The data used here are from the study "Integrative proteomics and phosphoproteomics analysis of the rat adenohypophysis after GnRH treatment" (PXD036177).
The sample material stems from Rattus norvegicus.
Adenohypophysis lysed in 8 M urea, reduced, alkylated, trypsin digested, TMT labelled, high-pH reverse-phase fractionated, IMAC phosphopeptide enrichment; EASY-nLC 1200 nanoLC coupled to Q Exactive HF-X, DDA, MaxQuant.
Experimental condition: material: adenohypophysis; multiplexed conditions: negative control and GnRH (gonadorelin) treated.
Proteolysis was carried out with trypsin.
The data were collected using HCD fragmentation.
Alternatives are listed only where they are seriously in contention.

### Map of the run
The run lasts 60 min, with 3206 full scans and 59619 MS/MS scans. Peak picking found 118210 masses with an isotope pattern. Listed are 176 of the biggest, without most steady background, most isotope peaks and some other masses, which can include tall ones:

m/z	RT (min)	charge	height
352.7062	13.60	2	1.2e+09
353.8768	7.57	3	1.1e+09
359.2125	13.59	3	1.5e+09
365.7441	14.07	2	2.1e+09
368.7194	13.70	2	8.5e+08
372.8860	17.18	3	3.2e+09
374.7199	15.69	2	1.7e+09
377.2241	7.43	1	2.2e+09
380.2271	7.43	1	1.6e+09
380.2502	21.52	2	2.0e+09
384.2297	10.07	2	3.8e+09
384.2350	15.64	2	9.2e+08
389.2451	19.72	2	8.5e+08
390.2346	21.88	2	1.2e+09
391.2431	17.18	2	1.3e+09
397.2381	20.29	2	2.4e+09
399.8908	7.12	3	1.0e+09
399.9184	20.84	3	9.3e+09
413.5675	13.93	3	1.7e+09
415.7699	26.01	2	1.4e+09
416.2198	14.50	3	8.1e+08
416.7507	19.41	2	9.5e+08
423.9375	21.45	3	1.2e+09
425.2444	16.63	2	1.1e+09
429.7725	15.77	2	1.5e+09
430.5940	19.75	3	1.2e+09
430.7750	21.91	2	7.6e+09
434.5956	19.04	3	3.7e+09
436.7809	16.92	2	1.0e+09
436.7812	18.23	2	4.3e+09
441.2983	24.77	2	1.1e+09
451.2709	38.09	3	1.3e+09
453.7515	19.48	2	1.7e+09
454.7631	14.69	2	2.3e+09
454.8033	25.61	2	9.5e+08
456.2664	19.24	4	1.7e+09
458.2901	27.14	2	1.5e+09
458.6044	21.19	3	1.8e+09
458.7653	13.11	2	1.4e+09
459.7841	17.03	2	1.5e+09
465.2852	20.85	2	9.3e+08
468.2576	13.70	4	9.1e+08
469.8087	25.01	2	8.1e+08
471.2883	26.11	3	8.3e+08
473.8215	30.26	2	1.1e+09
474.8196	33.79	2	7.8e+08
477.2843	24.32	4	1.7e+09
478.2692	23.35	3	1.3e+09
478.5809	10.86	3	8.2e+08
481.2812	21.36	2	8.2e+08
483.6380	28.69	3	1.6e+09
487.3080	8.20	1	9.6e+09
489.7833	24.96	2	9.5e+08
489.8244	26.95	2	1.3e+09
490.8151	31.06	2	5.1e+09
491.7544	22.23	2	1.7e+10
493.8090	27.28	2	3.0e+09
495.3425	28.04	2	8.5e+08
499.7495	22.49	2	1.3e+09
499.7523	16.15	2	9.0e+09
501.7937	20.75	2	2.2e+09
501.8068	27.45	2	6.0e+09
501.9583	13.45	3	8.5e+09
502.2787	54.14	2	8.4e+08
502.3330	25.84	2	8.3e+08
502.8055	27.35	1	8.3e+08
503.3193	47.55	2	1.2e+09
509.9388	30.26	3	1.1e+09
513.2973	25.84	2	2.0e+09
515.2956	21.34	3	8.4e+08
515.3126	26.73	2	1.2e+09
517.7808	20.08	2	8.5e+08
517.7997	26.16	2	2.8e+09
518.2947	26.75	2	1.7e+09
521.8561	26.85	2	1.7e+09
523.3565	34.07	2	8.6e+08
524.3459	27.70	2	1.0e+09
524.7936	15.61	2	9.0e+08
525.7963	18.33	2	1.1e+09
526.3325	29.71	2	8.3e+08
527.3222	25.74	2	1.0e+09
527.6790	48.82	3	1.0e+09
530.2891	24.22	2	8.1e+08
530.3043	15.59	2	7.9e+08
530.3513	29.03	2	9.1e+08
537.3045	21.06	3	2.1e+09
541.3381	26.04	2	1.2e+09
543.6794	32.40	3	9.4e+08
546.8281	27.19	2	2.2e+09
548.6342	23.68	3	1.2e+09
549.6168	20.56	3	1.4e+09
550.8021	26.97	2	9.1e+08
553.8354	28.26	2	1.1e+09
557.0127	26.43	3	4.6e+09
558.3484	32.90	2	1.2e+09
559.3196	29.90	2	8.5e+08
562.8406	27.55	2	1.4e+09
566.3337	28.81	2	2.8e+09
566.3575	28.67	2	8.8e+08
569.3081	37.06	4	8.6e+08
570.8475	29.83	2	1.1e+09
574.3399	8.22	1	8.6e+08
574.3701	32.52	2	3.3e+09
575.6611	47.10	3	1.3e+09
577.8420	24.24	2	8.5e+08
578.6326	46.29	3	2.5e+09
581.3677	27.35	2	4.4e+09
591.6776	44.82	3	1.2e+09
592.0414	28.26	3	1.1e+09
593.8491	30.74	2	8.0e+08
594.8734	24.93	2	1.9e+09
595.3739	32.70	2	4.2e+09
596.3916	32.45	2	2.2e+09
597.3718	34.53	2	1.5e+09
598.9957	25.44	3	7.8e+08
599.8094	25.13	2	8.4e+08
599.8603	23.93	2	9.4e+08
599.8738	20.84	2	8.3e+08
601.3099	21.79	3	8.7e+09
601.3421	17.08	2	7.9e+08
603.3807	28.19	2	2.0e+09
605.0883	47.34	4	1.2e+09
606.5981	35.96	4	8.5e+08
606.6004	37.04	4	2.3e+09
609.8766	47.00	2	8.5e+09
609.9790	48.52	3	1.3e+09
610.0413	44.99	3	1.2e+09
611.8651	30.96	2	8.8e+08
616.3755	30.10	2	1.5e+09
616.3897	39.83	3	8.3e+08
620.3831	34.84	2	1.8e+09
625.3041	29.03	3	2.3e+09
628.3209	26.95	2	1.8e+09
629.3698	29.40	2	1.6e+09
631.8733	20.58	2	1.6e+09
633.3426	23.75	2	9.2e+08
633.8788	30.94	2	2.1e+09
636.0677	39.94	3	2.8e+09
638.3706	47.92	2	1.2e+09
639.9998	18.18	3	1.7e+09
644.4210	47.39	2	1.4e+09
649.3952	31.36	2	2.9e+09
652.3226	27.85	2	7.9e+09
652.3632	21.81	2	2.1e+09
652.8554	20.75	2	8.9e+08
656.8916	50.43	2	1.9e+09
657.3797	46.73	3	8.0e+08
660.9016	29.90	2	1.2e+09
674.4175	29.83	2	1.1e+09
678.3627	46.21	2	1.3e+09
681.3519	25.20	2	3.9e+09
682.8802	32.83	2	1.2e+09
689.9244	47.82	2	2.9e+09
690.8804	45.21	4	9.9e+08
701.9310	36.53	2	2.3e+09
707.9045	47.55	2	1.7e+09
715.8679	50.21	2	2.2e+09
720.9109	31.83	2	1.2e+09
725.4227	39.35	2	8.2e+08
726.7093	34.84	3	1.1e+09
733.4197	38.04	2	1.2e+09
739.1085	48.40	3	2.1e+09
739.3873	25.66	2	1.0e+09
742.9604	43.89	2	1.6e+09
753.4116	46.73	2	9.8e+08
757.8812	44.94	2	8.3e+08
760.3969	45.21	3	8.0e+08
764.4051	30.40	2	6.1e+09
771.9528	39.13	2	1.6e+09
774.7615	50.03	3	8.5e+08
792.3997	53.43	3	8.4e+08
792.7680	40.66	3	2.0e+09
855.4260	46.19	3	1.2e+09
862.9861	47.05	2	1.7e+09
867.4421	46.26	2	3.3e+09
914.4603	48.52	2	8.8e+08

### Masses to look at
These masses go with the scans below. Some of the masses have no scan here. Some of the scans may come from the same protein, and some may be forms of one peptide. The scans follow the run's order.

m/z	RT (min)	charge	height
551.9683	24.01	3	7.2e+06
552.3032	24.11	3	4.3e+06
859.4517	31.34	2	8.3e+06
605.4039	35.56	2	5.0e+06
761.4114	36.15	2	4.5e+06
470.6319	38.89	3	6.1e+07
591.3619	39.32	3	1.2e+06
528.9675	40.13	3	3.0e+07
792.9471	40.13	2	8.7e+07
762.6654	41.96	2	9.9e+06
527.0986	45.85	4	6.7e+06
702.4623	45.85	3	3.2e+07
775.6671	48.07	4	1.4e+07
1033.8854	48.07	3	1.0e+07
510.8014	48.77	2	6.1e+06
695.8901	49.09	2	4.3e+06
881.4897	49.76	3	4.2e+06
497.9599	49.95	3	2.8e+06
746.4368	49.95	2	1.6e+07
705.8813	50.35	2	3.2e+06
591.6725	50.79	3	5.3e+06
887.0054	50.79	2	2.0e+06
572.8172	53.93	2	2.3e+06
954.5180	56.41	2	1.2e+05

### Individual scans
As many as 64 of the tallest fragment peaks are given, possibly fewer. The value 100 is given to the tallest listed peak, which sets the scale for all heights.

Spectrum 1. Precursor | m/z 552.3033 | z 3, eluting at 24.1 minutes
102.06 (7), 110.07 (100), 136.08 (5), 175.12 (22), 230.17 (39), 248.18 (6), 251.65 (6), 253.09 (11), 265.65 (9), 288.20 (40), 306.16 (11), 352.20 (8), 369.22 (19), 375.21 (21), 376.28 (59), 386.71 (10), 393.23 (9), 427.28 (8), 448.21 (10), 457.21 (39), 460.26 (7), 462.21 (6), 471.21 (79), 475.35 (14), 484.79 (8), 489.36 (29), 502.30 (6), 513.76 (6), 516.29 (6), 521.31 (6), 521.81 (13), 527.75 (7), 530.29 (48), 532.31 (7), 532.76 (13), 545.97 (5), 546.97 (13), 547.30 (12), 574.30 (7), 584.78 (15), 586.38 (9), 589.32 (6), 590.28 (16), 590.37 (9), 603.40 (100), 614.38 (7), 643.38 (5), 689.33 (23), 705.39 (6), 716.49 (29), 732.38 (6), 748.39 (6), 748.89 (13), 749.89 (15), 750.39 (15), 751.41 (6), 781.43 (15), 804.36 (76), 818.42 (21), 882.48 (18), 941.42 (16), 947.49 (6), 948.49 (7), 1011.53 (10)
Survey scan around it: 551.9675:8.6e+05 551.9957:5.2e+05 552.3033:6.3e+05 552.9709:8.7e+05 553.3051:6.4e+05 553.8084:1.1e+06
Peaks accounted for: 175.12 -> y1, 369.22 -> y3, 781.43 -> y8, 882.48 -> y9, 1011.53 -> y10, 393.23 -> b1, 530.29 -> b2, 265.65 -> b2++, 643.38 -> b3, 386.71 -> b4++, 352.20 -> y3-NH3, 502.30 -> a2, 545.97 -> parent-H2O+++, 102.06 -> imm(E), 110.07 -> imm(H), 136.08 -> imm(Y), 230.17 -> tag ion
Ranked matches:
1) [TMT6plex]-YHIETGGGQLPPR at M+1 (99%)

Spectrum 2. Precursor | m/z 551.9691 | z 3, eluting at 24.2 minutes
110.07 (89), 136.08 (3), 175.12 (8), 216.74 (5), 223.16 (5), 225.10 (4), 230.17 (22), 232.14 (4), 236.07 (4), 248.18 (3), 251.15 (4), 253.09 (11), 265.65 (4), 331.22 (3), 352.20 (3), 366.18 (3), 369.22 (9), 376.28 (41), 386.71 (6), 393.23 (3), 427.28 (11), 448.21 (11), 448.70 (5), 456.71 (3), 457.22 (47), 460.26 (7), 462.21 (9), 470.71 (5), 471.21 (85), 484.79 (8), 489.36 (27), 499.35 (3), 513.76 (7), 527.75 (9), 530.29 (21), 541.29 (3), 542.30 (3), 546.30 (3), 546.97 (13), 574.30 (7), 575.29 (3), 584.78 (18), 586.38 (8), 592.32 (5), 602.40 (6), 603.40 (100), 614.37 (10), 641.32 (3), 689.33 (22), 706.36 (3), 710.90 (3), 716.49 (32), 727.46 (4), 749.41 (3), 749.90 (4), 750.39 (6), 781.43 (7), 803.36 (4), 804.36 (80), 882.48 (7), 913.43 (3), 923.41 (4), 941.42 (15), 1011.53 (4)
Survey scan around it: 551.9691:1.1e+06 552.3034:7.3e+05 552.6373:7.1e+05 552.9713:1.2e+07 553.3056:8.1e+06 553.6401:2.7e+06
Peaks accounted for: 175.12 -> y1, 369.22 -> y3, 781.43 -> y8, 882.48 -> y9, 1011.53 -> y10, 393.23 -> b1, 530.29 -> b2, 265.65 -> b2++, 386.71 -> b4++, 352.20 -> y3-NH3, 110.07 -> imm(H), 136.08 -> imm(Y), 230.17 -> tag ion
Ranked matches:
1) [TMT6plex]-YHIETGGGQLPPR (99%)

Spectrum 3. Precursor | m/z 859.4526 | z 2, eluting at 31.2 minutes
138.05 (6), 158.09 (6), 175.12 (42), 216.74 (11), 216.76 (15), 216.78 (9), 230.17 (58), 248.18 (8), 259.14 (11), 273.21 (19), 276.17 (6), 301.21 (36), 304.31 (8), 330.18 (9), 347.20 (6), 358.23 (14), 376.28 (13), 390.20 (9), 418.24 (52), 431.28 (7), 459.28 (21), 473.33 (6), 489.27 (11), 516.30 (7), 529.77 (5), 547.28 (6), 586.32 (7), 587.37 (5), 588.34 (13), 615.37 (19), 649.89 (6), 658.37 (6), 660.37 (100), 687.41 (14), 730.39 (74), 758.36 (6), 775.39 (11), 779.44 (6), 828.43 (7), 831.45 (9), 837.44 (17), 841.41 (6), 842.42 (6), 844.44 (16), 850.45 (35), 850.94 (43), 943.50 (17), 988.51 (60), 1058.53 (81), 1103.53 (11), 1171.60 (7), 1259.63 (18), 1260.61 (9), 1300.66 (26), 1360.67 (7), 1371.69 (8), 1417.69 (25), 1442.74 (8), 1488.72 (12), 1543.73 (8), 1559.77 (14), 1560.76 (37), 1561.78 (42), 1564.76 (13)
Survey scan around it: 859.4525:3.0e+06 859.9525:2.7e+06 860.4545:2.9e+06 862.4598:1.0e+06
Peaks accounted for: 175.12 -> y1, 276.17 -> y2, 347.20 -> y3, 418.24 -> y4, 547.28 -> y5, 660.37 -> y6, 775.39 -> y7, 988.51 -> y9, 1103.53 -> y10, 1259.63 -> y12, 1360.67 -> y13, 1417.69 -> y14, 301.21 -> b1, 358.23 -> b2, 459.28 -> b3, 516.30 -> b4, 615.37 -> b5, 730.39 -> b6, 844.44 -> b7, 943.50 -> b8, 1058.53 -> b9, 1300.66 -> b11, 1371.69 -> b12, 1442.74 -> b13, 158.09 -> y1-NH3, 259.14 -> y2-NH3, 330.18 -> y3-NH3, 758.36 -> y7-NH3, 273.21 -> a1, 431.28 -> a3, 587.37 -> a5, 850.45 -> parent-H2O++, 850.94 -> parent-NH3++, 230.17 -> tag ion
Ranked matches:
1) [TMT6plex]-AGTGVDNVDLEAATR (99%)

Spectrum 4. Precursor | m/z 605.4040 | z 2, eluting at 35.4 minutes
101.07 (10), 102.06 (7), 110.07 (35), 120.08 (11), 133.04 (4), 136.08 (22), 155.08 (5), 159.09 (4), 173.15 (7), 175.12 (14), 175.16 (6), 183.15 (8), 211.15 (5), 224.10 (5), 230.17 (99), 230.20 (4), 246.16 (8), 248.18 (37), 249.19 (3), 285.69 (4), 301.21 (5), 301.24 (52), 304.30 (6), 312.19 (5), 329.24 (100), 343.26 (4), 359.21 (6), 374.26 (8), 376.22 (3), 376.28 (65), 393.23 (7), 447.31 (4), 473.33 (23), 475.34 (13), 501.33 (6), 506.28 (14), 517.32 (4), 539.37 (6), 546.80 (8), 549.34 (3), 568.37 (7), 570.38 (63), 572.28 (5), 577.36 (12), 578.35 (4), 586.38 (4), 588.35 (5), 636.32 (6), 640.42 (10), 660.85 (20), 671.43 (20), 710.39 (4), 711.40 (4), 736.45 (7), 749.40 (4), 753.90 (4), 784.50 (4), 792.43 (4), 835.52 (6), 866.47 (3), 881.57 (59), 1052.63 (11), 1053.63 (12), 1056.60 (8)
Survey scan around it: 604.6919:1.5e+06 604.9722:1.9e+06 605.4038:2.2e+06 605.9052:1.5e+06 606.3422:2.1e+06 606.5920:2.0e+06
Peaks accounted for: 376.28 -> y1, 473.33 -> y2, 570.38 -> y3, 671.43 -> y4, 881.57 -> y6, 329.24 -> b1, 539.37 -> b3, 640.42 -> b4, 301.24 -> a1, 183.15 -> PI-CO internal, 211.15 -> PI internal, 312.19 -> PIT internal, 230.17 -> tag ion
Ranked matches:
1) [TMT6plex]-VPITPPK[TMT6plex] (90%)

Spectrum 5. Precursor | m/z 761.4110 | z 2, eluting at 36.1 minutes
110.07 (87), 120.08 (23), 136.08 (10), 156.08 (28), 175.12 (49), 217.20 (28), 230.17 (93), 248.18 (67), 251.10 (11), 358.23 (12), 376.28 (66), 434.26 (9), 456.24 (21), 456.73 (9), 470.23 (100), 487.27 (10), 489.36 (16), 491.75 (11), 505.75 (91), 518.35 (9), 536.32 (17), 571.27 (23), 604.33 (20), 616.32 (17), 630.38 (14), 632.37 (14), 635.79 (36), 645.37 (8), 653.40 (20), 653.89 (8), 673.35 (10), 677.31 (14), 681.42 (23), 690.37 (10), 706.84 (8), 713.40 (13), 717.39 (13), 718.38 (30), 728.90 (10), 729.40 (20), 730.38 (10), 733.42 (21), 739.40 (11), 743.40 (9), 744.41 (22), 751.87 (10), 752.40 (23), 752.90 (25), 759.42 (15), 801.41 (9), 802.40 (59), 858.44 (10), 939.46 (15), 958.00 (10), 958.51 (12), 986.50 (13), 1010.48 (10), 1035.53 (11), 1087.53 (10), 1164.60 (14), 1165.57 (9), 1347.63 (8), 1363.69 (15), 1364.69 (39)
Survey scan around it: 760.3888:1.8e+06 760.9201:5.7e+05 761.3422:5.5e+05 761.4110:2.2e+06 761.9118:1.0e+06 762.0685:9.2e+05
Peaks accounted for: 175.12 -> y1, 536.32 -> y4, 1035.53 -> y8, 1164.60 -> y9, 358.23 -> b1, 487.27 -> b2, 616.32 -> b3, 729.40 -> b4, 986.50 -> b6, 1087.53 -> b7, 958.51 -> a6, 752.40 -> parent-H2O++, 752.90 -> parent-NH3++, 120.08 -> imm(F), 230.17 -> tag ion
Ranked matches:
1) [TMT6plex]-QEEIQETFIR (99%)

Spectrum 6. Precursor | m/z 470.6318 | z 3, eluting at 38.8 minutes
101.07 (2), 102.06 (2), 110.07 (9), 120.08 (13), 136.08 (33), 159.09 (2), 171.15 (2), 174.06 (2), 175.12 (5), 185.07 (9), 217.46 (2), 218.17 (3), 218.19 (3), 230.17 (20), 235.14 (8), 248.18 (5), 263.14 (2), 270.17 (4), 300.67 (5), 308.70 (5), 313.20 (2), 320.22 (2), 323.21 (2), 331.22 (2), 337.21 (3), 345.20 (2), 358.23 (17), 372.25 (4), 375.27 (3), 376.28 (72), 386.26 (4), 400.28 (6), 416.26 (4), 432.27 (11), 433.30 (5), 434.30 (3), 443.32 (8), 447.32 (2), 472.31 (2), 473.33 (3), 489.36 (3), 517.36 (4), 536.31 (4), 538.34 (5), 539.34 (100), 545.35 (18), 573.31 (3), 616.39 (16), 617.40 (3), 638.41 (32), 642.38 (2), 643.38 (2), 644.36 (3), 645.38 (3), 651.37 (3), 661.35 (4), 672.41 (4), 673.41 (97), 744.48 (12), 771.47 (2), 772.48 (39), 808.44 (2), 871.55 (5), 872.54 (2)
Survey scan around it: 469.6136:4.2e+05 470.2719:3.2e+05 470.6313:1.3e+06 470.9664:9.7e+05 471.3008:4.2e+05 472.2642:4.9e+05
Peaks accounted for: 376.28 -> y1, 539.34 -> y2, 270.17 -> y2++, 638.41 -> y3, 331.22 -> b1, 432.27 -> b2, 545.35 -> b3, 616.39 -> b4, 673.41 -> b5, 772.48 -> b6, 871.55 -> b7, 517.36 -> a3, 744.48 -> a6, 235.14 -> VY-CO internal, 263.14 -> VY internal, 136.08 -> imm(Y), 230.17 -> tag ion
Ranked matches:
1) [TMT6plex]-TTIAGVVYK[TMT6plex] (99%)

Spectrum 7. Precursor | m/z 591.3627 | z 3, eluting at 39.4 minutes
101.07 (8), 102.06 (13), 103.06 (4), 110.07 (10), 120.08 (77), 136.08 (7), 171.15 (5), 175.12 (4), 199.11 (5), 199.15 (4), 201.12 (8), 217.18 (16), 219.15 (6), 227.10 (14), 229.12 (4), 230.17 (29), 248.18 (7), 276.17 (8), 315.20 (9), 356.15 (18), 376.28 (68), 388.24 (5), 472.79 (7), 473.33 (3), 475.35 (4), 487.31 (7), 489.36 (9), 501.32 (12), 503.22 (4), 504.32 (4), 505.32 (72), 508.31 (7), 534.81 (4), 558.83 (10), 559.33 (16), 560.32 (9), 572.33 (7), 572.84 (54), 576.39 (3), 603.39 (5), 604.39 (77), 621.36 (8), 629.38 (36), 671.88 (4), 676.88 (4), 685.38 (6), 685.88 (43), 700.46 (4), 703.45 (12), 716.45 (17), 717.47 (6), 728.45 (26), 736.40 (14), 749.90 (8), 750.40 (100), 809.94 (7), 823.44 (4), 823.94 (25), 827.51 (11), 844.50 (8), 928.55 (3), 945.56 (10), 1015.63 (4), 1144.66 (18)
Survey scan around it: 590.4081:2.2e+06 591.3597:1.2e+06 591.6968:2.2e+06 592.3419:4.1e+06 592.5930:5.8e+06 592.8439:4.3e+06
Peaks accounted for: 376.28 -> y1, 489.36 -> y2, 576.39 -> y3, 716.45 -> y5, 844.50 -> y6, 945.56 -> y7, 388.24 -> b2, 501.32 -> b3, 629.38 -> b4, 728.45 -> b5, 827.51 -> b6, 473.33 -> a3, 700.46 -> a5, 101.07 -> imm(Q), 230.17 -> tag ion
Ranked matches:
1) [TMT6plex]-GTIQVVTQGT[Dehydrated]SLK[TMT6plex] (85%)
2) something unlisted (15%)

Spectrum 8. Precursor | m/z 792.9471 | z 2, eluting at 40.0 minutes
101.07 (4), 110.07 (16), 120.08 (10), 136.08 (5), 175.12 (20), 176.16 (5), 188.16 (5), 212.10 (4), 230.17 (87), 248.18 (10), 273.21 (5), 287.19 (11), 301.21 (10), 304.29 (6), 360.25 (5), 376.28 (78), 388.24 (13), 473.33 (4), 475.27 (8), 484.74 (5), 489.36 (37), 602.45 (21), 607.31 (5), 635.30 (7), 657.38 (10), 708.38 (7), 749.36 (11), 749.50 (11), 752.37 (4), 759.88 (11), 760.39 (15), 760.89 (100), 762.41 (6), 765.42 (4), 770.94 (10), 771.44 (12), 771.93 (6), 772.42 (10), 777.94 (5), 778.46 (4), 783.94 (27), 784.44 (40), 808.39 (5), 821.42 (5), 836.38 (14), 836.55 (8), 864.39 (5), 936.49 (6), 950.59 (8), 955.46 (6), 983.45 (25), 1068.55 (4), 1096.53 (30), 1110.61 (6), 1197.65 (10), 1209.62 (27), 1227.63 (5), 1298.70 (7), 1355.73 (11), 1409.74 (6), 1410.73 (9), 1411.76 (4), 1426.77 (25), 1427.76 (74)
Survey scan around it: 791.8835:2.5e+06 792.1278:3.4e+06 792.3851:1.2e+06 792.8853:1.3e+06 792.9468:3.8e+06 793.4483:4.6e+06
Peaks accounted for: 376.28 -> y1, 489.36 -> y2, 602.45 -> y3, 836.55 -> y5, 950.59 -> y6, 1110.61 -> y7, 1197.65 -> y8, 1298.70 -> y9, 287.19 -> b1, 388.24 -> b2, 475.27 -> b3, 635.30 -> b4, 836.38 -> b6, 983.45 -> b7, 1096.53 -> b8, 1209.62 -> b9, 360.25 -> a2, 607.31 -> a4, 955.46 -> a7, 783.94 -> parent-H2O++, 784.44 -> parent-NH3++, 120.08 -> imm(F), 230.17 -> tag ion
Ranked matches:
1) [TMT6plex]-GTSC[Carbamidomethyl]NSFLLK[TMT6plex] (99%)

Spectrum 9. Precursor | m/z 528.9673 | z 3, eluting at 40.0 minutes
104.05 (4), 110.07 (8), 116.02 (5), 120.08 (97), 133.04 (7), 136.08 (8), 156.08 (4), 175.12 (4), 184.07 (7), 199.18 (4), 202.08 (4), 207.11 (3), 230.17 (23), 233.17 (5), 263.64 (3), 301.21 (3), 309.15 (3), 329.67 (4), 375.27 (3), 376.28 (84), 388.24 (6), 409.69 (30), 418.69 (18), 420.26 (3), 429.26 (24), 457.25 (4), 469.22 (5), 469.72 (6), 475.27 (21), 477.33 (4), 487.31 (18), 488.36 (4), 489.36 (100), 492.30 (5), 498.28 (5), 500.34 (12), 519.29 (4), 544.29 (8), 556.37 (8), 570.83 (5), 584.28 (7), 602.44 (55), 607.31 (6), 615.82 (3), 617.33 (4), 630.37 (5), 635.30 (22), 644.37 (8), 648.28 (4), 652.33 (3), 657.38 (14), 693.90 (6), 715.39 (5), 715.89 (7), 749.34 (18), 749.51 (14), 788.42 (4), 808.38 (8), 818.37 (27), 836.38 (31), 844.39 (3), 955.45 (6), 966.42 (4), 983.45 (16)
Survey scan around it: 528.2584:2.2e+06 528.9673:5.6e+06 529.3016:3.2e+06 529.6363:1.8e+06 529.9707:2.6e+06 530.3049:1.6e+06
Same neutral mass as scan 8, in a different charge state and at about the same time. The peaks in common include that scan's b2, b3, b4, b6, b7, y1, y2 and y3.
Peaks accounted for: 376.28 -> y1, 489.36 -> y2, 602.44 -> y3, 749.51 -> y4, 388.24 -> b2, 475.27 -> b3, 635.30 -> b4, 749.34 -> b5, 836.38 -> b6, 983.45 -> b7, 818.37 -> b6-H2O, 966.42 -> b7-NH3, 607.31 -> a4, 808.38 -> a6, 955.45 -> a7, 184.07 -> NS-H2O internal, 202.08 -> NS internal, 120.08 -> imm(F), 133.04 -> imm(C(cam)), 230.17 -> tag ion
Ranked matches:
1) [TMT6plex]-GTSC[Carbamidomethyl]NSFLLK[TMT6plex] (99%)

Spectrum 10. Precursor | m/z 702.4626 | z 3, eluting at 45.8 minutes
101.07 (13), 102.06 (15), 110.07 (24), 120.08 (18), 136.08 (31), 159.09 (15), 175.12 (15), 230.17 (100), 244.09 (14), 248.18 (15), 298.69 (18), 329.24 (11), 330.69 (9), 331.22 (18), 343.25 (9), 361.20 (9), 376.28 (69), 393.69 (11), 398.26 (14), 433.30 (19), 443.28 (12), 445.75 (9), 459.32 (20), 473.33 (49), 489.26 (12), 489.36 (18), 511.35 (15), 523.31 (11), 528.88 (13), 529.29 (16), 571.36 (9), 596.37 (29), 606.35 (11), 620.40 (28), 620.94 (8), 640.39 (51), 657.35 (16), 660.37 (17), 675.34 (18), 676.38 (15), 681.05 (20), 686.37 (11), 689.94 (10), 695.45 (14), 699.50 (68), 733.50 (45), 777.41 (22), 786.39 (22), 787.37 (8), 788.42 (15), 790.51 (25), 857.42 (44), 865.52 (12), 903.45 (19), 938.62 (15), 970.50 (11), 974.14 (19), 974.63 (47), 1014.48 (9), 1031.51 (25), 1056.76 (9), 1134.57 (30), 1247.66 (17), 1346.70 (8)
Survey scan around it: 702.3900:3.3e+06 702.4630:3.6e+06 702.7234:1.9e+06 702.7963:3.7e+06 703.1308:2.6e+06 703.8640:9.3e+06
Peaks accounted for: 376.28 -> y1, 489.36 -> y2, 699.50 -> y4, 1056.76 -> y5, 528.88 -> y5++, 620.94 -> y7++, 733.50 -> y9++, 398.26 -> b2, 511.35 -> b3, 640.39 -> b4, 101.07 -> imm(Q), 102.06 -> imm(E), 230.17 -> tag ion
Ranked matches:
1) [TMT6plex]-PALEPQAIK[TMT6plex]PILK[TMT6plex] (99%)

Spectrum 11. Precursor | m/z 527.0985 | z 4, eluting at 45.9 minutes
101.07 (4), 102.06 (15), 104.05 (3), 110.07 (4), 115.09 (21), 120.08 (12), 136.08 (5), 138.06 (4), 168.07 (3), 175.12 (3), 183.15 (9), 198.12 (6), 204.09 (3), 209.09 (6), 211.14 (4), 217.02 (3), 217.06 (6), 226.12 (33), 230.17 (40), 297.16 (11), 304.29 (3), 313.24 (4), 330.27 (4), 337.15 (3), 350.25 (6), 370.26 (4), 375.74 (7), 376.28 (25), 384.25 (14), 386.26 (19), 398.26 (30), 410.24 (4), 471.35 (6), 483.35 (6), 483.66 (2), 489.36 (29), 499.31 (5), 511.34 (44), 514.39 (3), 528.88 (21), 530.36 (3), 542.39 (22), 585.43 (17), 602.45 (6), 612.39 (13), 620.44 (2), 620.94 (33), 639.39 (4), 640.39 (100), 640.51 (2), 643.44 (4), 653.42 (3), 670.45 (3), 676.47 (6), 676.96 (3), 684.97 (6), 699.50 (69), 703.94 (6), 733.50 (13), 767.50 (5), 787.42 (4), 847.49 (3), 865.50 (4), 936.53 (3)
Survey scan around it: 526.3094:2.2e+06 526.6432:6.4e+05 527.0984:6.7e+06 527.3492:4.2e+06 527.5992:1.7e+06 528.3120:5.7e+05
The same neutral mass as scan 10, at another charge and at about the same time. The peaks in common include scan 10's b3, b4, y1, y2, y4, y5++, y7++ and y9++.
Peaks accounted for: 376.28 -> y1, 489.36 -> y2, 699.50 -> y4, 350.25 -> y4++, 528.88 -> y5++, 585.43 -> y6++, 620.94 -> y7++, 684.97 -> y8++, 733.50 -> y9++, 398.26 -> b2, 511.34 -> b3, 640.39 -> b4, 865.50 -> b6, 936.53 -> b7, 703.94 -> b9++, 471.35 -> y2-H2O, 847.49 -> b6-H2O, 370.26 -> a2, 483.35 -> a3, 612.39 -> a4, 183.15 -> PI-CO internal, 198.12 -> PQ-CO internal, 211.14 -> PI internal, 226.12 -> PQ internal, 297.16 -> PQA internal, 410.24 -> PQAI internal, 542.39 -> AIK[TMT6plex] internal, 670.45 -> QAIK[TMT6plex] internal, 767.50 -> PQAIK[TMT6plex] internal, 101.07 -> imm(Q), 102.06 -> imm(E), 230.17 -> tag ion
Ranked matches:
1) [TMT6plex]-PALEPQAIK[TMT6plex]PILK[TMT6plex] (99%)

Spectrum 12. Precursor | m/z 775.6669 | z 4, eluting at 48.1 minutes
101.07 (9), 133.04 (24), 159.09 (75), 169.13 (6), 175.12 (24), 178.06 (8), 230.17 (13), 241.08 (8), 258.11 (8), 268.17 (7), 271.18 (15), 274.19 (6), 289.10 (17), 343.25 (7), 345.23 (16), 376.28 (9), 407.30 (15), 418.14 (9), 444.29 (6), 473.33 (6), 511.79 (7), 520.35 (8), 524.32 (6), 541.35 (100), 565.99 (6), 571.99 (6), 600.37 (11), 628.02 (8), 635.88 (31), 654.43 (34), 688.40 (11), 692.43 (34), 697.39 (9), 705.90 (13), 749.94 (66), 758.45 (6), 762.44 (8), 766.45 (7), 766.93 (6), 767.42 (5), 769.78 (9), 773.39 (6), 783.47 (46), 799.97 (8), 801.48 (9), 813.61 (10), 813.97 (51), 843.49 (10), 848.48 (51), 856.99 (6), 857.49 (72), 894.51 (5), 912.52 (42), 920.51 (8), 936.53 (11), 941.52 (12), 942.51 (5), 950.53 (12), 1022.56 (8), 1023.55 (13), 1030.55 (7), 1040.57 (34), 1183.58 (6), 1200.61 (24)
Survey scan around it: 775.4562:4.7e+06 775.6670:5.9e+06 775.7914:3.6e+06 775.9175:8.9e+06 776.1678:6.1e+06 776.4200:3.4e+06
Peaks accounted for: 175.12 -> y1, 274.19 -> y2, 345.23 -> y3, 444.29 -> y4, 541.35 -> y5, 271.18 -> y5++, 654.43 -> y6, 783.47 -> y7, 912.52 -> y8, 1040.57 -> y9, 1200.61 -> y10, 343.25 -> b1, 407.30 -> b3++, 520.35 -> b5++, 600.37 -> b6++, 635.88 -> b7++, 692.43 -> b8++, 749.94 -> b9++, 813.97 -> b10++, 857.49 -> b11++, 950.53 -> b12++, 1030.55 -> b13++, 524.32 -> y5-NH3, 766.45 -> y7-NH3, 894.51 -> y8-H2O, 1022.56 -> y9-H2O, 1023.55 -> y9-NH3, 511.79 -> y9-H2O++, 1183.58 -> y10-NH3, 848.48 -> b11-H2O++, 941.52 -> b12-H2O++, 258.11 -> QE internal, 268.17 -> PVA internal, 289.10 -> C[Carbamidomethyl]Q internal, 418.14 -> C[Carbamidomethyl]QE internal, 101.07 -> imm(Q), 133.04 -> imm(C(cam)), 159.09 -> imm(W), 230.17 -> tag ion
Ranked matches:
1) [TMT6plex]-LLK[TMT6plex]PEC[Carbamidomethyl]ALDQSWC[Carbamidomethyl]QEELPVAVR (99%)

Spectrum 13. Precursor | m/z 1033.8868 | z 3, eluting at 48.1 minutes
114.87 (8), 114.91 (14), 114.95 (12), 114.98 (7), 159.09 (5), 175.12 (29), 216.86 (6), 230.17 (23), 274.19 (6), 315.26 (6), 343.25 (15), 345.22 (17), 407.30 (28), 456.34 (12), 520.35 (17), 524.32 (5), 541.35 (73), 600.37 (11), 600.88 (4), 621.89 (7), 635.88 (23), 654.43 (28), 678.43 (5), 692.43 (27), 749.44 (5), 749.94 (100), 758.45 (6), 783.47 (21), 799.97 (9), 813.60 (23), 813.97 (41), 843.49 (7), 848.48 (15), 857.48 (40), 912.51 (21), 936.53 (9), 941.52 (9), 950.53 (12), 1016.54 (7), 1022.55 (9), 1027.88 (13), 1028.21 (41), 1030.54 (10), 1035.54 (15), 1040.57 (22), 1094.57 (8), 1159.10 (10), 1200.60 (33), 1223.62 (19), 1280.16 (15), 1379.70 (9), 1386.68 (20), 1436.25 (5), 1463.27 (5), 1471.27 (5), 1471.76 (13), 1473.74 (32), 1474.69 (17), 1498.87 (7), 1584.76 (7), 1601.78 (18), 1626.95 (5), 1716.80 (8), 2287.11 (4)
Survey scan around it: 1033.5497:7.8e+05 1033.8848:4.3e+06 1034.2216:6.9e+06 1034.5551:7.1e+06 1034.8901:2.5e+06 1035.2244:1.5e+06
Same neutral mass as scan 12, at another charge and at about the same time. Recurring here: that scan's y2, y3, y5, y6, y7, y8, y9 and y10.
Peaks accounted for: 175.12 -> y1, 274.19 -> y2, 345.22 -> y3, 541.35 -> y5, 654.43 -> y6, 783.47 -> y7, 912.51 -> y8, 1040.57 -> y9, 1200.60 -> y10, 1386.68 -> y11, 1601.78 -> y13, 1716.80 -> y14, 343.25 -> b1, 456.34 -> b2, 813.60 -> b3, 407.30 -> b3++, 520.35 -> b5++, 600.37 -> b6++, 635.88 -> b7++, 692.43 -> b8++, 1498.87 -> b9, 749.94 -> b9++, 813.97 -> b10++, 857.48 -> b11++, 950.53 -> b12++, 1030.54 -> b13++, 1094.57 -> b14++, 1159.10 -> b15++, 1223.62 -> b16++, 1280.16 -> b17++, 1463.27 -> b21++, 524.32 -> y5-NH3, 1584.76 -> y13-NH3, 848.48 -> b11-H2O++, 941.52 -> b12-H2O++, 315.26 -> a1, 1027.88 -> parent-H2O+++, 1028.21 -> parent-NH3+++, 159.09 -> imm(W), 230.17 -> tag ion
Ranked matches:
1) [TMT6plex]-LLK[TMT6plex]PEC[Carbamidomethyl]ALDQSWC[Carbamidomethyl]QEELPVAVR (99%)

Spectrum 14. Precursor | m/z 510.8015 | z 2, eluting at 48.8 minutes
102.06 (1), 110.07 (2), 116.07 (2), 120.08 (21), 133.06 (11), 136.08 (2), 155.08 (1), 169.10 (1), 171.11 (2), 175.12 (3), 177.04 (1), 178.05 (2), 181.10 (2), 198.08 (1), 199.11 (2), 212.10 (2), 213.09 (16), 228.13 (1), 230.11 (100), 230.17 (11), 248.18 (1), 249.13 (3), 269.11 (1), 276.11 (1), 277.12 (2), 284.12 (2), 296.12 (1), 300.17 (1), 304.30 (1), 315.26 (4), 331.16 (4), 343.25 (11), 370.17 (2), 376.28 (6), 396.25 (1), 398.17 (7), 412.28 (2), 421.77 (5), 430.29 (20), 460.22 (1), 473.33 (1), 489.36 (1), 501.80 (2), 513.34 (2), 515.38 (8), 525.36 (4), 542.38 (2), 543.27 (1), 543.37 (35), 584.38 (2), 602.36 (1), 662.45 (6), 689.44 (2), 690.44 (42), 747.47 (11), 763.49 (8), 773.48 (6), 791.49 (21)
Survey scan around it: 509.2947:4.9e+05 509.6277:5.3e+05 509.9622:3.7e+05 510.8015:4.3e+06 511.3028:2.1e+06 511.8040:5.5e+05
Peaks accounted for: 133.06 -> y1, 230.11 -> y2, 331.16 -> y3, 343.25 -> b1, 430.29 -> b2, 543.37 -> b3, 690.44 -> b4, 791.49 -> b5, 212.10 -> y2-H2O, 213.09 -> y2-NH3, 460.22 -> y4-H2O, 412.28 -> b2-H2O, 525.36 -> b3-H2O, 773.48 -> b5-H2O, 315.26 -> a1, 515.38 -> a3, 662.45 -> a4, 763.49 -> a5, 501.80 -> parent-H2O++, 171.11 -> TP-CO internal, 181.10 -> TP-H2O internal, 199.11 -> TP internal, 120.08 -> imm(F), 230.17 -> tag ion
Ranked matches:
1) [TMT6plex]-LSIFTPN (99%)

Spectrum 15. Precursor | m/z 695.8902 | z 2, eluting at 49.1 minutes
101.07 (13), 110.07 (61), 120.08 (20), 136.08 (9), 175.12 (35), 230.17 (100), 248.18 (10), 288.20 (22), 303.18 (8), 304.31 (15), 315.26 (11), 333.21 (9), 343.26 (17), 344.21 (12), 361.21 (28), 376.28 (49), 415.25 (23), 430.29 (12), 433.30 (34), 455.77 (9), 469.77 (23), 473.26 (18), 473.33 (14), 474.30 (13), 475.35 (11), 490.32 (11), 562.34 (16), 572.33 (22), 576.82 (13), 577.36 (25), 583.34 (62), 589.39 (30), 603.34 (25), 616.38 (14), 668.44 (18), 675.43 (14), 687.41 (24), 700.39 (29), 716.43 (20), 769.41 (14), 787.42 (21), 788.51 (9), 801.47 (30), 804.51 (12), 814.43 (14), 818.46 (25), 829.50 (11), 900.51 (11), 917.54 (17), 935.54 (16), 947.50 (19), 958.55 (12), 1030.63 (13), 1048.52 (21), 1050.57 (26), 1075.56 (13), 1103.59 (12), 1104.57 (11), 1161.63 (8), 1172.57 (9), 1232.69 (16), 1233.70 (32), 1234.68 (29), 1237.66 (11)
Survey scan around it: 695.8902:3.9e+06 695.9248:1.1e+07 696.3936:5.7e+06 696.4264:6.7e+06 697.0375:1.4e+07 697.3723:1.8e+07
Peaks accounted for: 175.12 -> y1, 288.20 -> y2, 814.43 -> y6, 1048.52 -> y8, 343.26 -> b1, 430.29 -> b2, 577.36 -> b3, 315.26 -> a1, 120.08 -> imm(F), 230.17 -> tag ion
Ranked matches:
1) [TMT6plex]-ISFPWNEIR (65%)
2) something unlisted (35%)
Another precursor seems to contribute: [TMT6plex]-MLEILEGK[TMT6plex] [z=2] - 376.28 -> y1, 433.30 -> y2, 474.30 -> b2, 562.34 -> y3, 603.34 -> b3, 675.43 -> y4, 716.43 -> b4, 788.51 -> y5, 958.55 -> b6, 1030.63 -> y7

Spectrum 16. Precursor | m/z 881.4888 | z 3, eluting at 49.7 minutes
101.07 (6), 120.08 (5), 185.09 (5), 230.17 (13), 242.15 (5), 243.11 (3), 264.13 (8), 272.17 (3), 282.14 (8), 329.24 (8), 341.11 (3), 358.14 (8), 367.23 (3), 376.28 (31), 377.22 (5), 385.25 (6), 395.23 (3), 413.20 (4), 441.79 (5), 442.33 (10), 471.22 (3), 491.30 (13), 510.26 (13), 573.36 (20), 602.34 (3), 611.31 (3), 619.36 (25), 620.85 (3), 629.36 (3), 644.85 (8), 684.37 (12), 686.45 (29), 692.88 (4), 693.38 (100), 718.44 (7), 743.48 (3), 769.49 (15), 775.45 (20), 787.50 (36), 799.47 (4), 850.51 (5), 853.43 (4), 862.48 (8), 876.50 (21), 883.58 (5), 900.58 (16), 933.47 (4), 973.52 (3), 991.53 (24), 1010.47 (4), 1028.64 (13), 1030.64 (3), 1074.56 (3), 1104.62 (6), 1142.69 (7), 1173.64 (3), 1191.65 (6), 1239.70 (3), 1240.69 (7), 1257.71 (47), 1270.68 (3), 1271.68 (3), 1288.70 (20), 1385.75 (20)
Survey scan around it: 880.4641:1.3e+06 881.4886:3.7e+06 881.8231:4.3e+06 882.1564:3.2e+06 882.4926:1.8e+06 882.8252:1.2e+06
Peaks accounted for: 376.28 -> y1, 491.30 -> y2, 619.36 -> y3, 775.45 -> y5, 876.50 -> y6, 991.53 -> y7, 1104.62 -> y8, 1191.65 -> y9, 1288.70 -> y10, 644.85 -> y10++, 1385.75 -> y11, 693.38 -> y11++, 329.24 -> b1, 442.33 -> b2, 573.36 -> b3, 686.45 -> b4, 787.50 -> b5, 900.58 -> b6, 1028.64 -> b7, 1142.69 -> b8, 1257.71 -> b9, 602.34 -> y3-NH3, 973.52 -> y7-H2O, 1173.64 -> y9-H2O, 1270.68 -> y10-H2O, 1271.68 -> y10-NH3, 684.37 -> y11-H2O++, 769.49 -> b5-H2O, 1239.70 -> b9-H2O, 1240.69 -> b9-NH3, 185.09 -> PS internal, 242.15 -> LQ internal, 243.11 -> QN internal, 264.13 -> PPS-H2O internal, 282.14 -> PPS internal, 358.14 -> QND internal, 395.23 -> PPSL internal, 413.20 -> PSLD internal, 471.22 -> LQND internal, 510.26 -> PPSLD internal, 611.31 -> PPSLDT internal, 101.07 -> imm(Q), 230.17 -> tag ion
Ranked matches:
1) [TMT6plex]-VLMLTLQNDPPSLDTGVQDK[TMT6plex] (99%)

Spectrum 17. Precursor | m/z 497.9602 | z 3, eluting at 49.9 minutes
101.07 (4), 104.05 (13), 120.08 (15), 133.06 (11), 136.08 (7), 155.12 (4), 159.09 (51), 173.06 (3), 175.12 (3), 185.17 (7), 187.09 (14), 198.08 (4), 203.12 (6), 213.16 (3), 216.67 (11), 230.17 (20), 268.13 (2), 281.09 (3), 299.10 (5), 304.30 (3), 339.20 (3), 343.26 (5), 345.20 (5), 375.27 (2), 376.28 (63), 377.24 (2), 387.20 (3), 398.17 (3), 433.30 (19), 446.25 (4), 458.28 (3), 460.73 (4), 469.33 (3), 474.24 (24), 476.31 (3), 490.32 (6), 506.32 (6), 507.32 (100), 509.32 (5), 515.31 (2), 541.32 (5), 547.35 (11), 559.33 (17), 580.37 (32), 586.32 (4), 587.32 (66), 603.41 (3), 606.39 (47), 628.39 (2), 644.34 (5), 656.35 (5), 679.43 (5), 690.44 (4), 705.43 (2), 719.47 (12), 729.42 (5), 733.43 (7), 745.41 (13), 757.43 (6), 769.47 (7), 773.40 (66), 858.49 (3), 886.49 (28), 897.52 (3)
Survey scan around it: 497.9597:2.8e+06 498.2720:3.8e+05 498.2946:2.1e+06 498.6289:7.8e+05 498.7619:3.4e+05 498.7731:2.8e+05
Peaks accounted for: 376.28 -> y1, 507.32 -> y2, 606.39 -> y3, 719.47 -> y4, 345.20 -> b1, 474.24 -> b2, 587.32 -> b3, 773.40 -> b4, 886.49 -> b5, 446.25 -> a2, 559.33 -> a3, 745.41 -> a4, 858.49 -> a5, 185.17 -> LV-CO internal, 213.16 -> LV internal, 104.05 -> imm(M), 159.09 -> imm(W), 230.17 -> tag ion
Ranked matches:
1) [TMT6plex]-DELWLVMK[TMT6plex] (99%)

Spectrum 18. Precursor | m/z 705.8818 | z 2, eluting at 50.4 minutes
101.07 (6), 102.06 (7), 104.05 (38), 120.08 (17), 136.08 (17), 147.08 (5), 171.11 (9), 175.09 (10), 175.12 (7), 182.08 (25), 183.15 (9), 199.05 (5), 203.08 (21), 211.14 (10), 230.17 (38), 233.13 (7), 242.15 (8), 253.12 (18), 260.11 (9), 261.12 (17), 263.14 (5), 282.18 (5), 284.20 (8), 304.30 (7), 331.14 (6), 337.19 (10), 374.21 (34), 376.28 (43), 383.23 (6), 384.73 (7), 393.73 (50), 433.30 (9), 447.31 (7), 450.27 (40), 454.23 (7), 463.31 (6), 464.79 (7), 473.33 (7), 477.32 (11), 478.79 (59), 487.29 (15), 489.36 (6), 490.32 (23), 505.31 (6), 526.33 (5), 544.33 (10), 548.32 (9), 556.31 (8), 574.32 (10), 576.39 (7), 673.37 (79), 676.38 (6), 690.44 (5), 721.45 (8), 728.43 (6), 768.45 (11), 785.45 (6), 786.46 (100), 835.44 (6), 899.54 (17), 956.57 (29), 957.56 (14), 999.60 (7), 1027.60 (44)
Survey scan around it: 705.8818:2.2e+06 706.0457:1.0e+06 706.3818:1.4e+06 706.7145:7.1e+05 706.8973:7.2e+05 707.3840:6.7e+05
Peaks accounted for: 182.08 -> y1, 253.12 -> y2, 544.33 -> b4, 673.37 -> b5, 786.46 -> b6, 899.54 -> b7, 956.57 -> b8, 1027.60 -> b9, 768.45 -> b6-H2O, 242.15 -> LGA internal, 260.11 -> GAM internal, 284.20 -> LLG internal, 331.14 -> GAMA internal, 102.06 -> imm(E), 104.05 -> imm(M), 136.08 -> imm(Y), 230.17 -> tag ion
Ranked matches:
1) [TMT6plex]-AGSVELLGAMAY (99%)

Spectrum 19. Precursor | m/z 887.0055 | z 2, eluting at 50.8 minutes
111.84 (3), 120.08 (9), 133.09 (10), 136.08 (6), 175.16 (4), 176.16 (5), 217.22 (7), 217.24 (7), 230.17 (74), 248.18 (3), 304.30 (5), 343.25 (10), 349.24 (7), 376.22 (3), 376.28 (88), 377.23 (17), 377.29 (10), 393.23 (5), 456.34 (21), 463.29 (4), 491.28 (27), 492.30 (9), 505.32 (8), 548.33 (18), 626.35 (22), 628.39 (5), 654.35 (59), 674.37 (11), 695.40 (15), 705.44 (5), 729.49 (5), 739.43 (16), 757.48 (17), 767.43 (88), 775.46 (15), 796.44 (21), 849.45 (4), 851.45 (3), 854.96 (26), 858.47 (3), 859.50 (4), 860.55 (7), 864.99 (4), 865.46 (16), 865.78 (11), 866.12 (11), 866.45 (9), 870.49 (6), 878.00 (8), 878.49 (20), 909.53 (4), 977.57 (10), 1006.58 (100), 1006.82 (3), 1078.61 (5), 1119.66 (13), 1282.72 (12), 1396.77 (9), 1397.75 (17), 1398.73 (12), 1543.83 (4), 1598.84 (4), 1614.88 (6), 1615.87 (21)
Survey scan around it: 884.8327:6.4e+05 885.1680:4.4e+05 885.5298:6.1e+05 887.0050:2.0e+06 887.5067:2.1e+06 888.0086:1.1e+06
Peaks accounted for: 376.28 -> y1, 548.33 -> y3, 695.40 -> y4, 796.44 -> y5, 909.53 -> y6, 1006.58 -> y7, 1119.66 -> y8, 1396.77 -> y10, 491.28 -> b2, 654.35 -> b3, 767.43 -> b4, 977.57 -> b6, 1078.61 -> b7, 349.24 -> a1, 463.29 -> a2, 626.35 -> a3, 739.43 -> a4, 878.00 -> parent-H2O++, 878.49 -> parent-NH3++, 120.08 -> imm(F), 136.08 -> imm(Y), 230.17 -> tag ion
Ranked matches:
1) [TMT6plex]-FNYLPITFGDK[TMT6plex] (99%)

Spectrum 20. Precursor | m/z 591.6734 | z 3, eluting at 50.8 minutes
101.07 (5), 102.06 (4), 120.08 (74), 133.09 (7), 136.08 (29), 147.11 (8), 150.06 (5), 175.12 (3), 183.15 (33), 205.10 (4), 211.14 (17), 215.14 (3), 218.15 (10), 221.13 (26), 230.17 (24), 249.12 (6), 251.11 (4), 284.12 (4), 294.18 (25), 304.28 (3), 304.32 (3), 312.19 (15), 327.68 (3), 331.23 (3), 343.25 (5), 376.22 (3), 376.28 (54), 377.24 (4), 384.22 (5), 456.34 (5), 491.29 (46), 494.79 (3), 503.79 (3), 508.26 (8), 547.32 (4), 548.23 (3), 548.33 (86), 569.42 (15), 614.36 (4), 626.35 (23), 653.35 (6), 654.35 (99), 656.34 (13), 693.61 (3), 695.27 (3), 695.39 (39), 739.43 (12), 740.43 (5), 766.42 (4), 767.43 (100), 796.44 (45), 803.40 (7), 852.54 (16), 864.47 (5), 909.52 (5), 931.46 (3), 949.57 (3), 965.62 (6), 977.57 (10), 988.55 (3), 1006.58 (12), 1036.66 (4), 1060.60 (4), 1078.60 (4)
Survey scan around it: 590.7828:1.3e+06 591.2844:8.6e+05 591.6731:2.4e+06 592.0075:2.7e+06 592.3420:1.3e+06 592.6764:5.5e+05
The same neutral mass as scan 19, in a different charge state and at about the same time. Shared peaks include scan 19's b4, b6, y1, y3, y4, y5, y6 and y7.
Peaks accounted for: 376.28 -> y1, 548.33 -> y3, 695.39 -> y4, 796.44 -> y5, 909.52 -> y6, 1006.58 -> y7, 503.79 -> y7++, 377.24 -> b1, 491.29 -> b2, 654.35 -> b3, 767.43 -> b4, 977.57 -> b6, 988.55 -> y7-H2O, 494.79 -> y7-H2O++, 1060.60 -> b7-H2O, 626.35 -> a3, 739.43 -> a4, 949.57 -> a6, 183.15 -> LP-CO internal, 205.10 -> FG internal, 211.14 -> LP internal, 215.14 -> IT internal, 221.13 -> TF-CO internal, 249.12 -> TF internal, 294.18 -> PIT-H2O internal, 312.19 -> PIT internal, 120.08 -> imm(F), 136.08 -> imm(Y), 230.17 -> tag ion
Ranked matches:
1) [TMT6plex]-FNYLPITFGDK[TMT6plex] (99%)

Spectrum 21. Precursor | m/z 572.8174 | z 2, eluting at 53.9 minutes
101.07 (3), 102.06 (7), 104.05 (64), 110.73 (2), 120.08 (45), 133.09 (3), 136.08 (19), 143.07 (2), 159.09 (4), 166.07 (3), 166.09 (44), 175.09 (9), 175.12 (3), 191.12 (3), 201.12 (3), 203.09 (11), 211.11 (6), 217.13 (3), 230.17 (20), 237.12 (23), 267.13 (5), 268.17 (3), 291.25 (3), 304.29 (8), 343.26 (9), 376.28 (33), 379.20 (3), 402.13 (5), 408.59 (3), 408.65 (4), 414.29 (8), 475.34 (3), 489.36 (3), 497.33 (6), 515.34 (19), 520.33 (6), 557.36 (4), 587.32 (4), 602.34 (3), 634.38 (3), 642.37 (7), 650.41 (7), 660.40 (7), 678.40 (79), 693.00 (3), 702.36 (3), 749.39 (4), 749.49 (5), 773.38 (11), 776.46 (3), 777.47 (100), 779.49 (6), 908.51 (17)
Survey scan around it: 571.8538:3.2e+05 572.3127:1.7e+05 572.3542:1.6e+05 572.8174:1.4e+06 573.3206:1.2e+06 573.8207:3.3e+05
Peaks accounted for: 166.09 -> y1, 237.12 -> y2, 343.26 -> b1, 414.29 -> b2, 515.34 -> b3, 678.40 -> b4, 777.47 -> b5, 908.51 -> b6, 497.33 -> b3-H2O, 660.40 -> b4-H2O, 650.41 -> a4, 175.09 -> MA-CO internal, 203.09 -> MA internal, 104.05 -> imm(M), 120.08 -> imm(F), 136.08 -> imm(Y), 230.17 -> tag ion
Ranked matches:
1) [TMT6plex]-IATYVMAF (99%)

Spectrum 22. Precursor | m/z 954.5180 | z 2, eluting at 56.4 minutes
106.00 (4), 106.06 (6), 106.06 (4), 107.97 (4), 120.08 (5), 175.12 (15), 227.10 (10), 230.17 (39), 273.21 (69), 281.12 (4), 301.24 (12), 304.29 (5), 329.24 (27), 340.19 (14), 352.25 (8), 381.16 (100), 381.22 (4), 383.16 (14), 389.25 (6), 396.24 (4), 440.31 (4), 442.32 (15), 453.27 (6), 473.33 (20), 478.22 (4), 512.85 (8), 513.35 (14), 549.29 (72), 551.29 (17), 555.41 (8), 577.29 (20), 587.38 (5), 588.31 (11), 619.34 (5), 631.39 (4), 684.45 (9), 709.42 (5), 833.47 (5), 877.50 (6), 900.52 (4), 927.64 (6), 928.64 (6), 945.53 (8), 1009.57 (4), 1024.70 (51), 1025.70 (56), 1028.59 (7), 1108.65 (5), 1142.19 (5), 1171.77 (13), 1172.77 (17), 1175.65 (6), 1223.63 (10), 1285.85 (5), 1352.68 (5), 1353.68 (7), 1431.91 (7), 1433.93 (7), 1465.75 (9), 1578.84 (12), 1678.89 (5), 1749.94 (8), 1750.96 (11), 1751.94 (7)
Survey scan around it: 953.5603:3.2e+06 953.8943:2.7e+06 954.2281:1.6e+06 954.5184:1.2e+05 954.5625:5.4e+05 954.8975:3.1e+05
Peaks accounted for: 175.12 -> y1, 588.31 -> y5, 440.31 -> b2, 587.38 -> b3, 1009.57 -> b6, 1108.65 -> b7, 120.08 -> imm(F), 230.17 -> tag ion
Ranked matches:
1) [TMT6plex]-PLFQFFVPDALNDR (45%)
2) something unlisted (55%)

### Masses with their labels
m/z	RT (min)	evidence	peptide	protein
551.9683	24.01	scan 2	[TMT6plex]-YHIETGGGQLPPR	Gcn1
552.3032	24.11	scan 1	[TMT6plex]-YHIETGGGQLPPR at M+1	Gcn1
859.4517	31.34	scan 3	[TMT6plex]-AGTGVDNVDLEAATR	Phgdh
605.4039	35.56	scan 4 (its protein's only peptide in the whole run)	[TMT6plex]-VPITPPK[TMT6plex]	Bbs2 (rests on one peptide)
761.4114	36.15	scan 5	[TMT6plex]-QEEIQETFIR	Dmxl1
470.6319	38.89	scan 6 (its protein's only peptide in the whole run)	[TMT6plex]-TTIAGVVYK[TMT6plex]	Psmb7 (rests on one peptide)
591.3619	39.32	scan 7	[TMT6plex]-GTIQVVTQGT[Dehydrated]SLK[TMT6plex]	Phgdh
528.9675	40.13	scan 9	[TMT6plex]-GTSC[Carbamidomethyl]NSFLLK[TMT6plex]	Cartpt
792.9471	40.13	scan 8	[TMT6plex]-GTSC[Carbamidomethyl]NSFLLK[TMT6plex]	Cartpt
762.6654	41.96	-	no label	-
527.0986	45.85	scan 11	[TMT6plex]-PALEPQAIK[TMT6plex]PILK[TMT6plex]	Gcn1
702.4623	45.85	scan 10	[TMT6plex]-PALEPQAIK[TMT6plex]PILK[TMT6plex]	Gcn1
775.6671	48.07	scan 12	[TMT6plex]-LLK[TMT6plex]PEC[Carbamidomethyl]ALDQSWC[Carbamidomethyl]QEELPVAVR	Gcn1
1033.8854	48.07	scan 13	[TMT6plex]-LLK[TMT6plex]PEC[Carbamidomethyl]ALDQSWC[Carbamidomethyl]QEELPVAVR	Gcn1
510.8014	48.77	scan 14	[TMT6plex]-LSIFTPN	Dmxl1
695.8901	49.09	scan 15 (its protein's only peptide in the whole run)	[TMT6plex]-ISFPWNEIR (uncertain)	Nf2, if the peptide is right (rests on one peptide)
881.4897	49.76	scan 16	[TMT6plex]-VLMLTLQNDPPSLDTGVQDK[TMT6plex]	Oxsr1
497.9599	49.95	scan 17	[TMT6plex]-DELWLVMK[TMT6plex]	Oxsr1 (or a close relative)
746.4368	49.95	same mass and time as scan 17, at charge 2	[TMT6plex]-DELWLVMK[TMT6plex]	Oxsr1 (or a close relative)
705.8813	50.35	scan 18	[TMT6plex]-AGSVELLGAMAY	Gcn1
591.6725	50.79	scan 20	[TMT6plex]-FNYLPITFGDK[TMT6plex]	Gcn1
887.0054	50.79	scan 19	[TMT6plex]-FNYLPITFGDK[TMT6plex]	Gcn1
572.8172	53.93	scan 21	[TMT6plex]-IATYVMAF	Cant1
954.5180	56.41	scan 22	[TMT6plex]-PLFQFFVPDALNDR (only a guess)	Gcn1, if the peptide is right

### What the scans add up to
- Scans 1, 2, 10, 11, 12, 13, 18, 19 and 20: 5 peptides of Stalled ribosome sensor GCN1 (Gcn1, F1LRI5). These scans cover residues 927-948, 1515-1526, 1760-1770, 2538-2550 and 2583-2595 of its 2671 residues. Scan 22 may belong here too.
- Scans 3 and 7: 2 peptides of D-3-phosphoglycerate dehydrogenase (Phgdh, O08651). These scans cover residues 76-90 and 352-364 of its 533 residues.
- Scans 5 and 14: 2 peptides of DmX-like protein 1 (Dmxl1, A0A8I5ZU67). These scans cover residues 590-596 and 2638-2647 of its 3064 residues.
- Scans 16 and 17: 2 peptides of Serine/threonine-protein kinase OSR1 (Oxsr1, A0A8I5ZNK2). These scans cover residues 86-93 and 235-254 of its 528 residues. 1 of the peptides could also come from a close relative.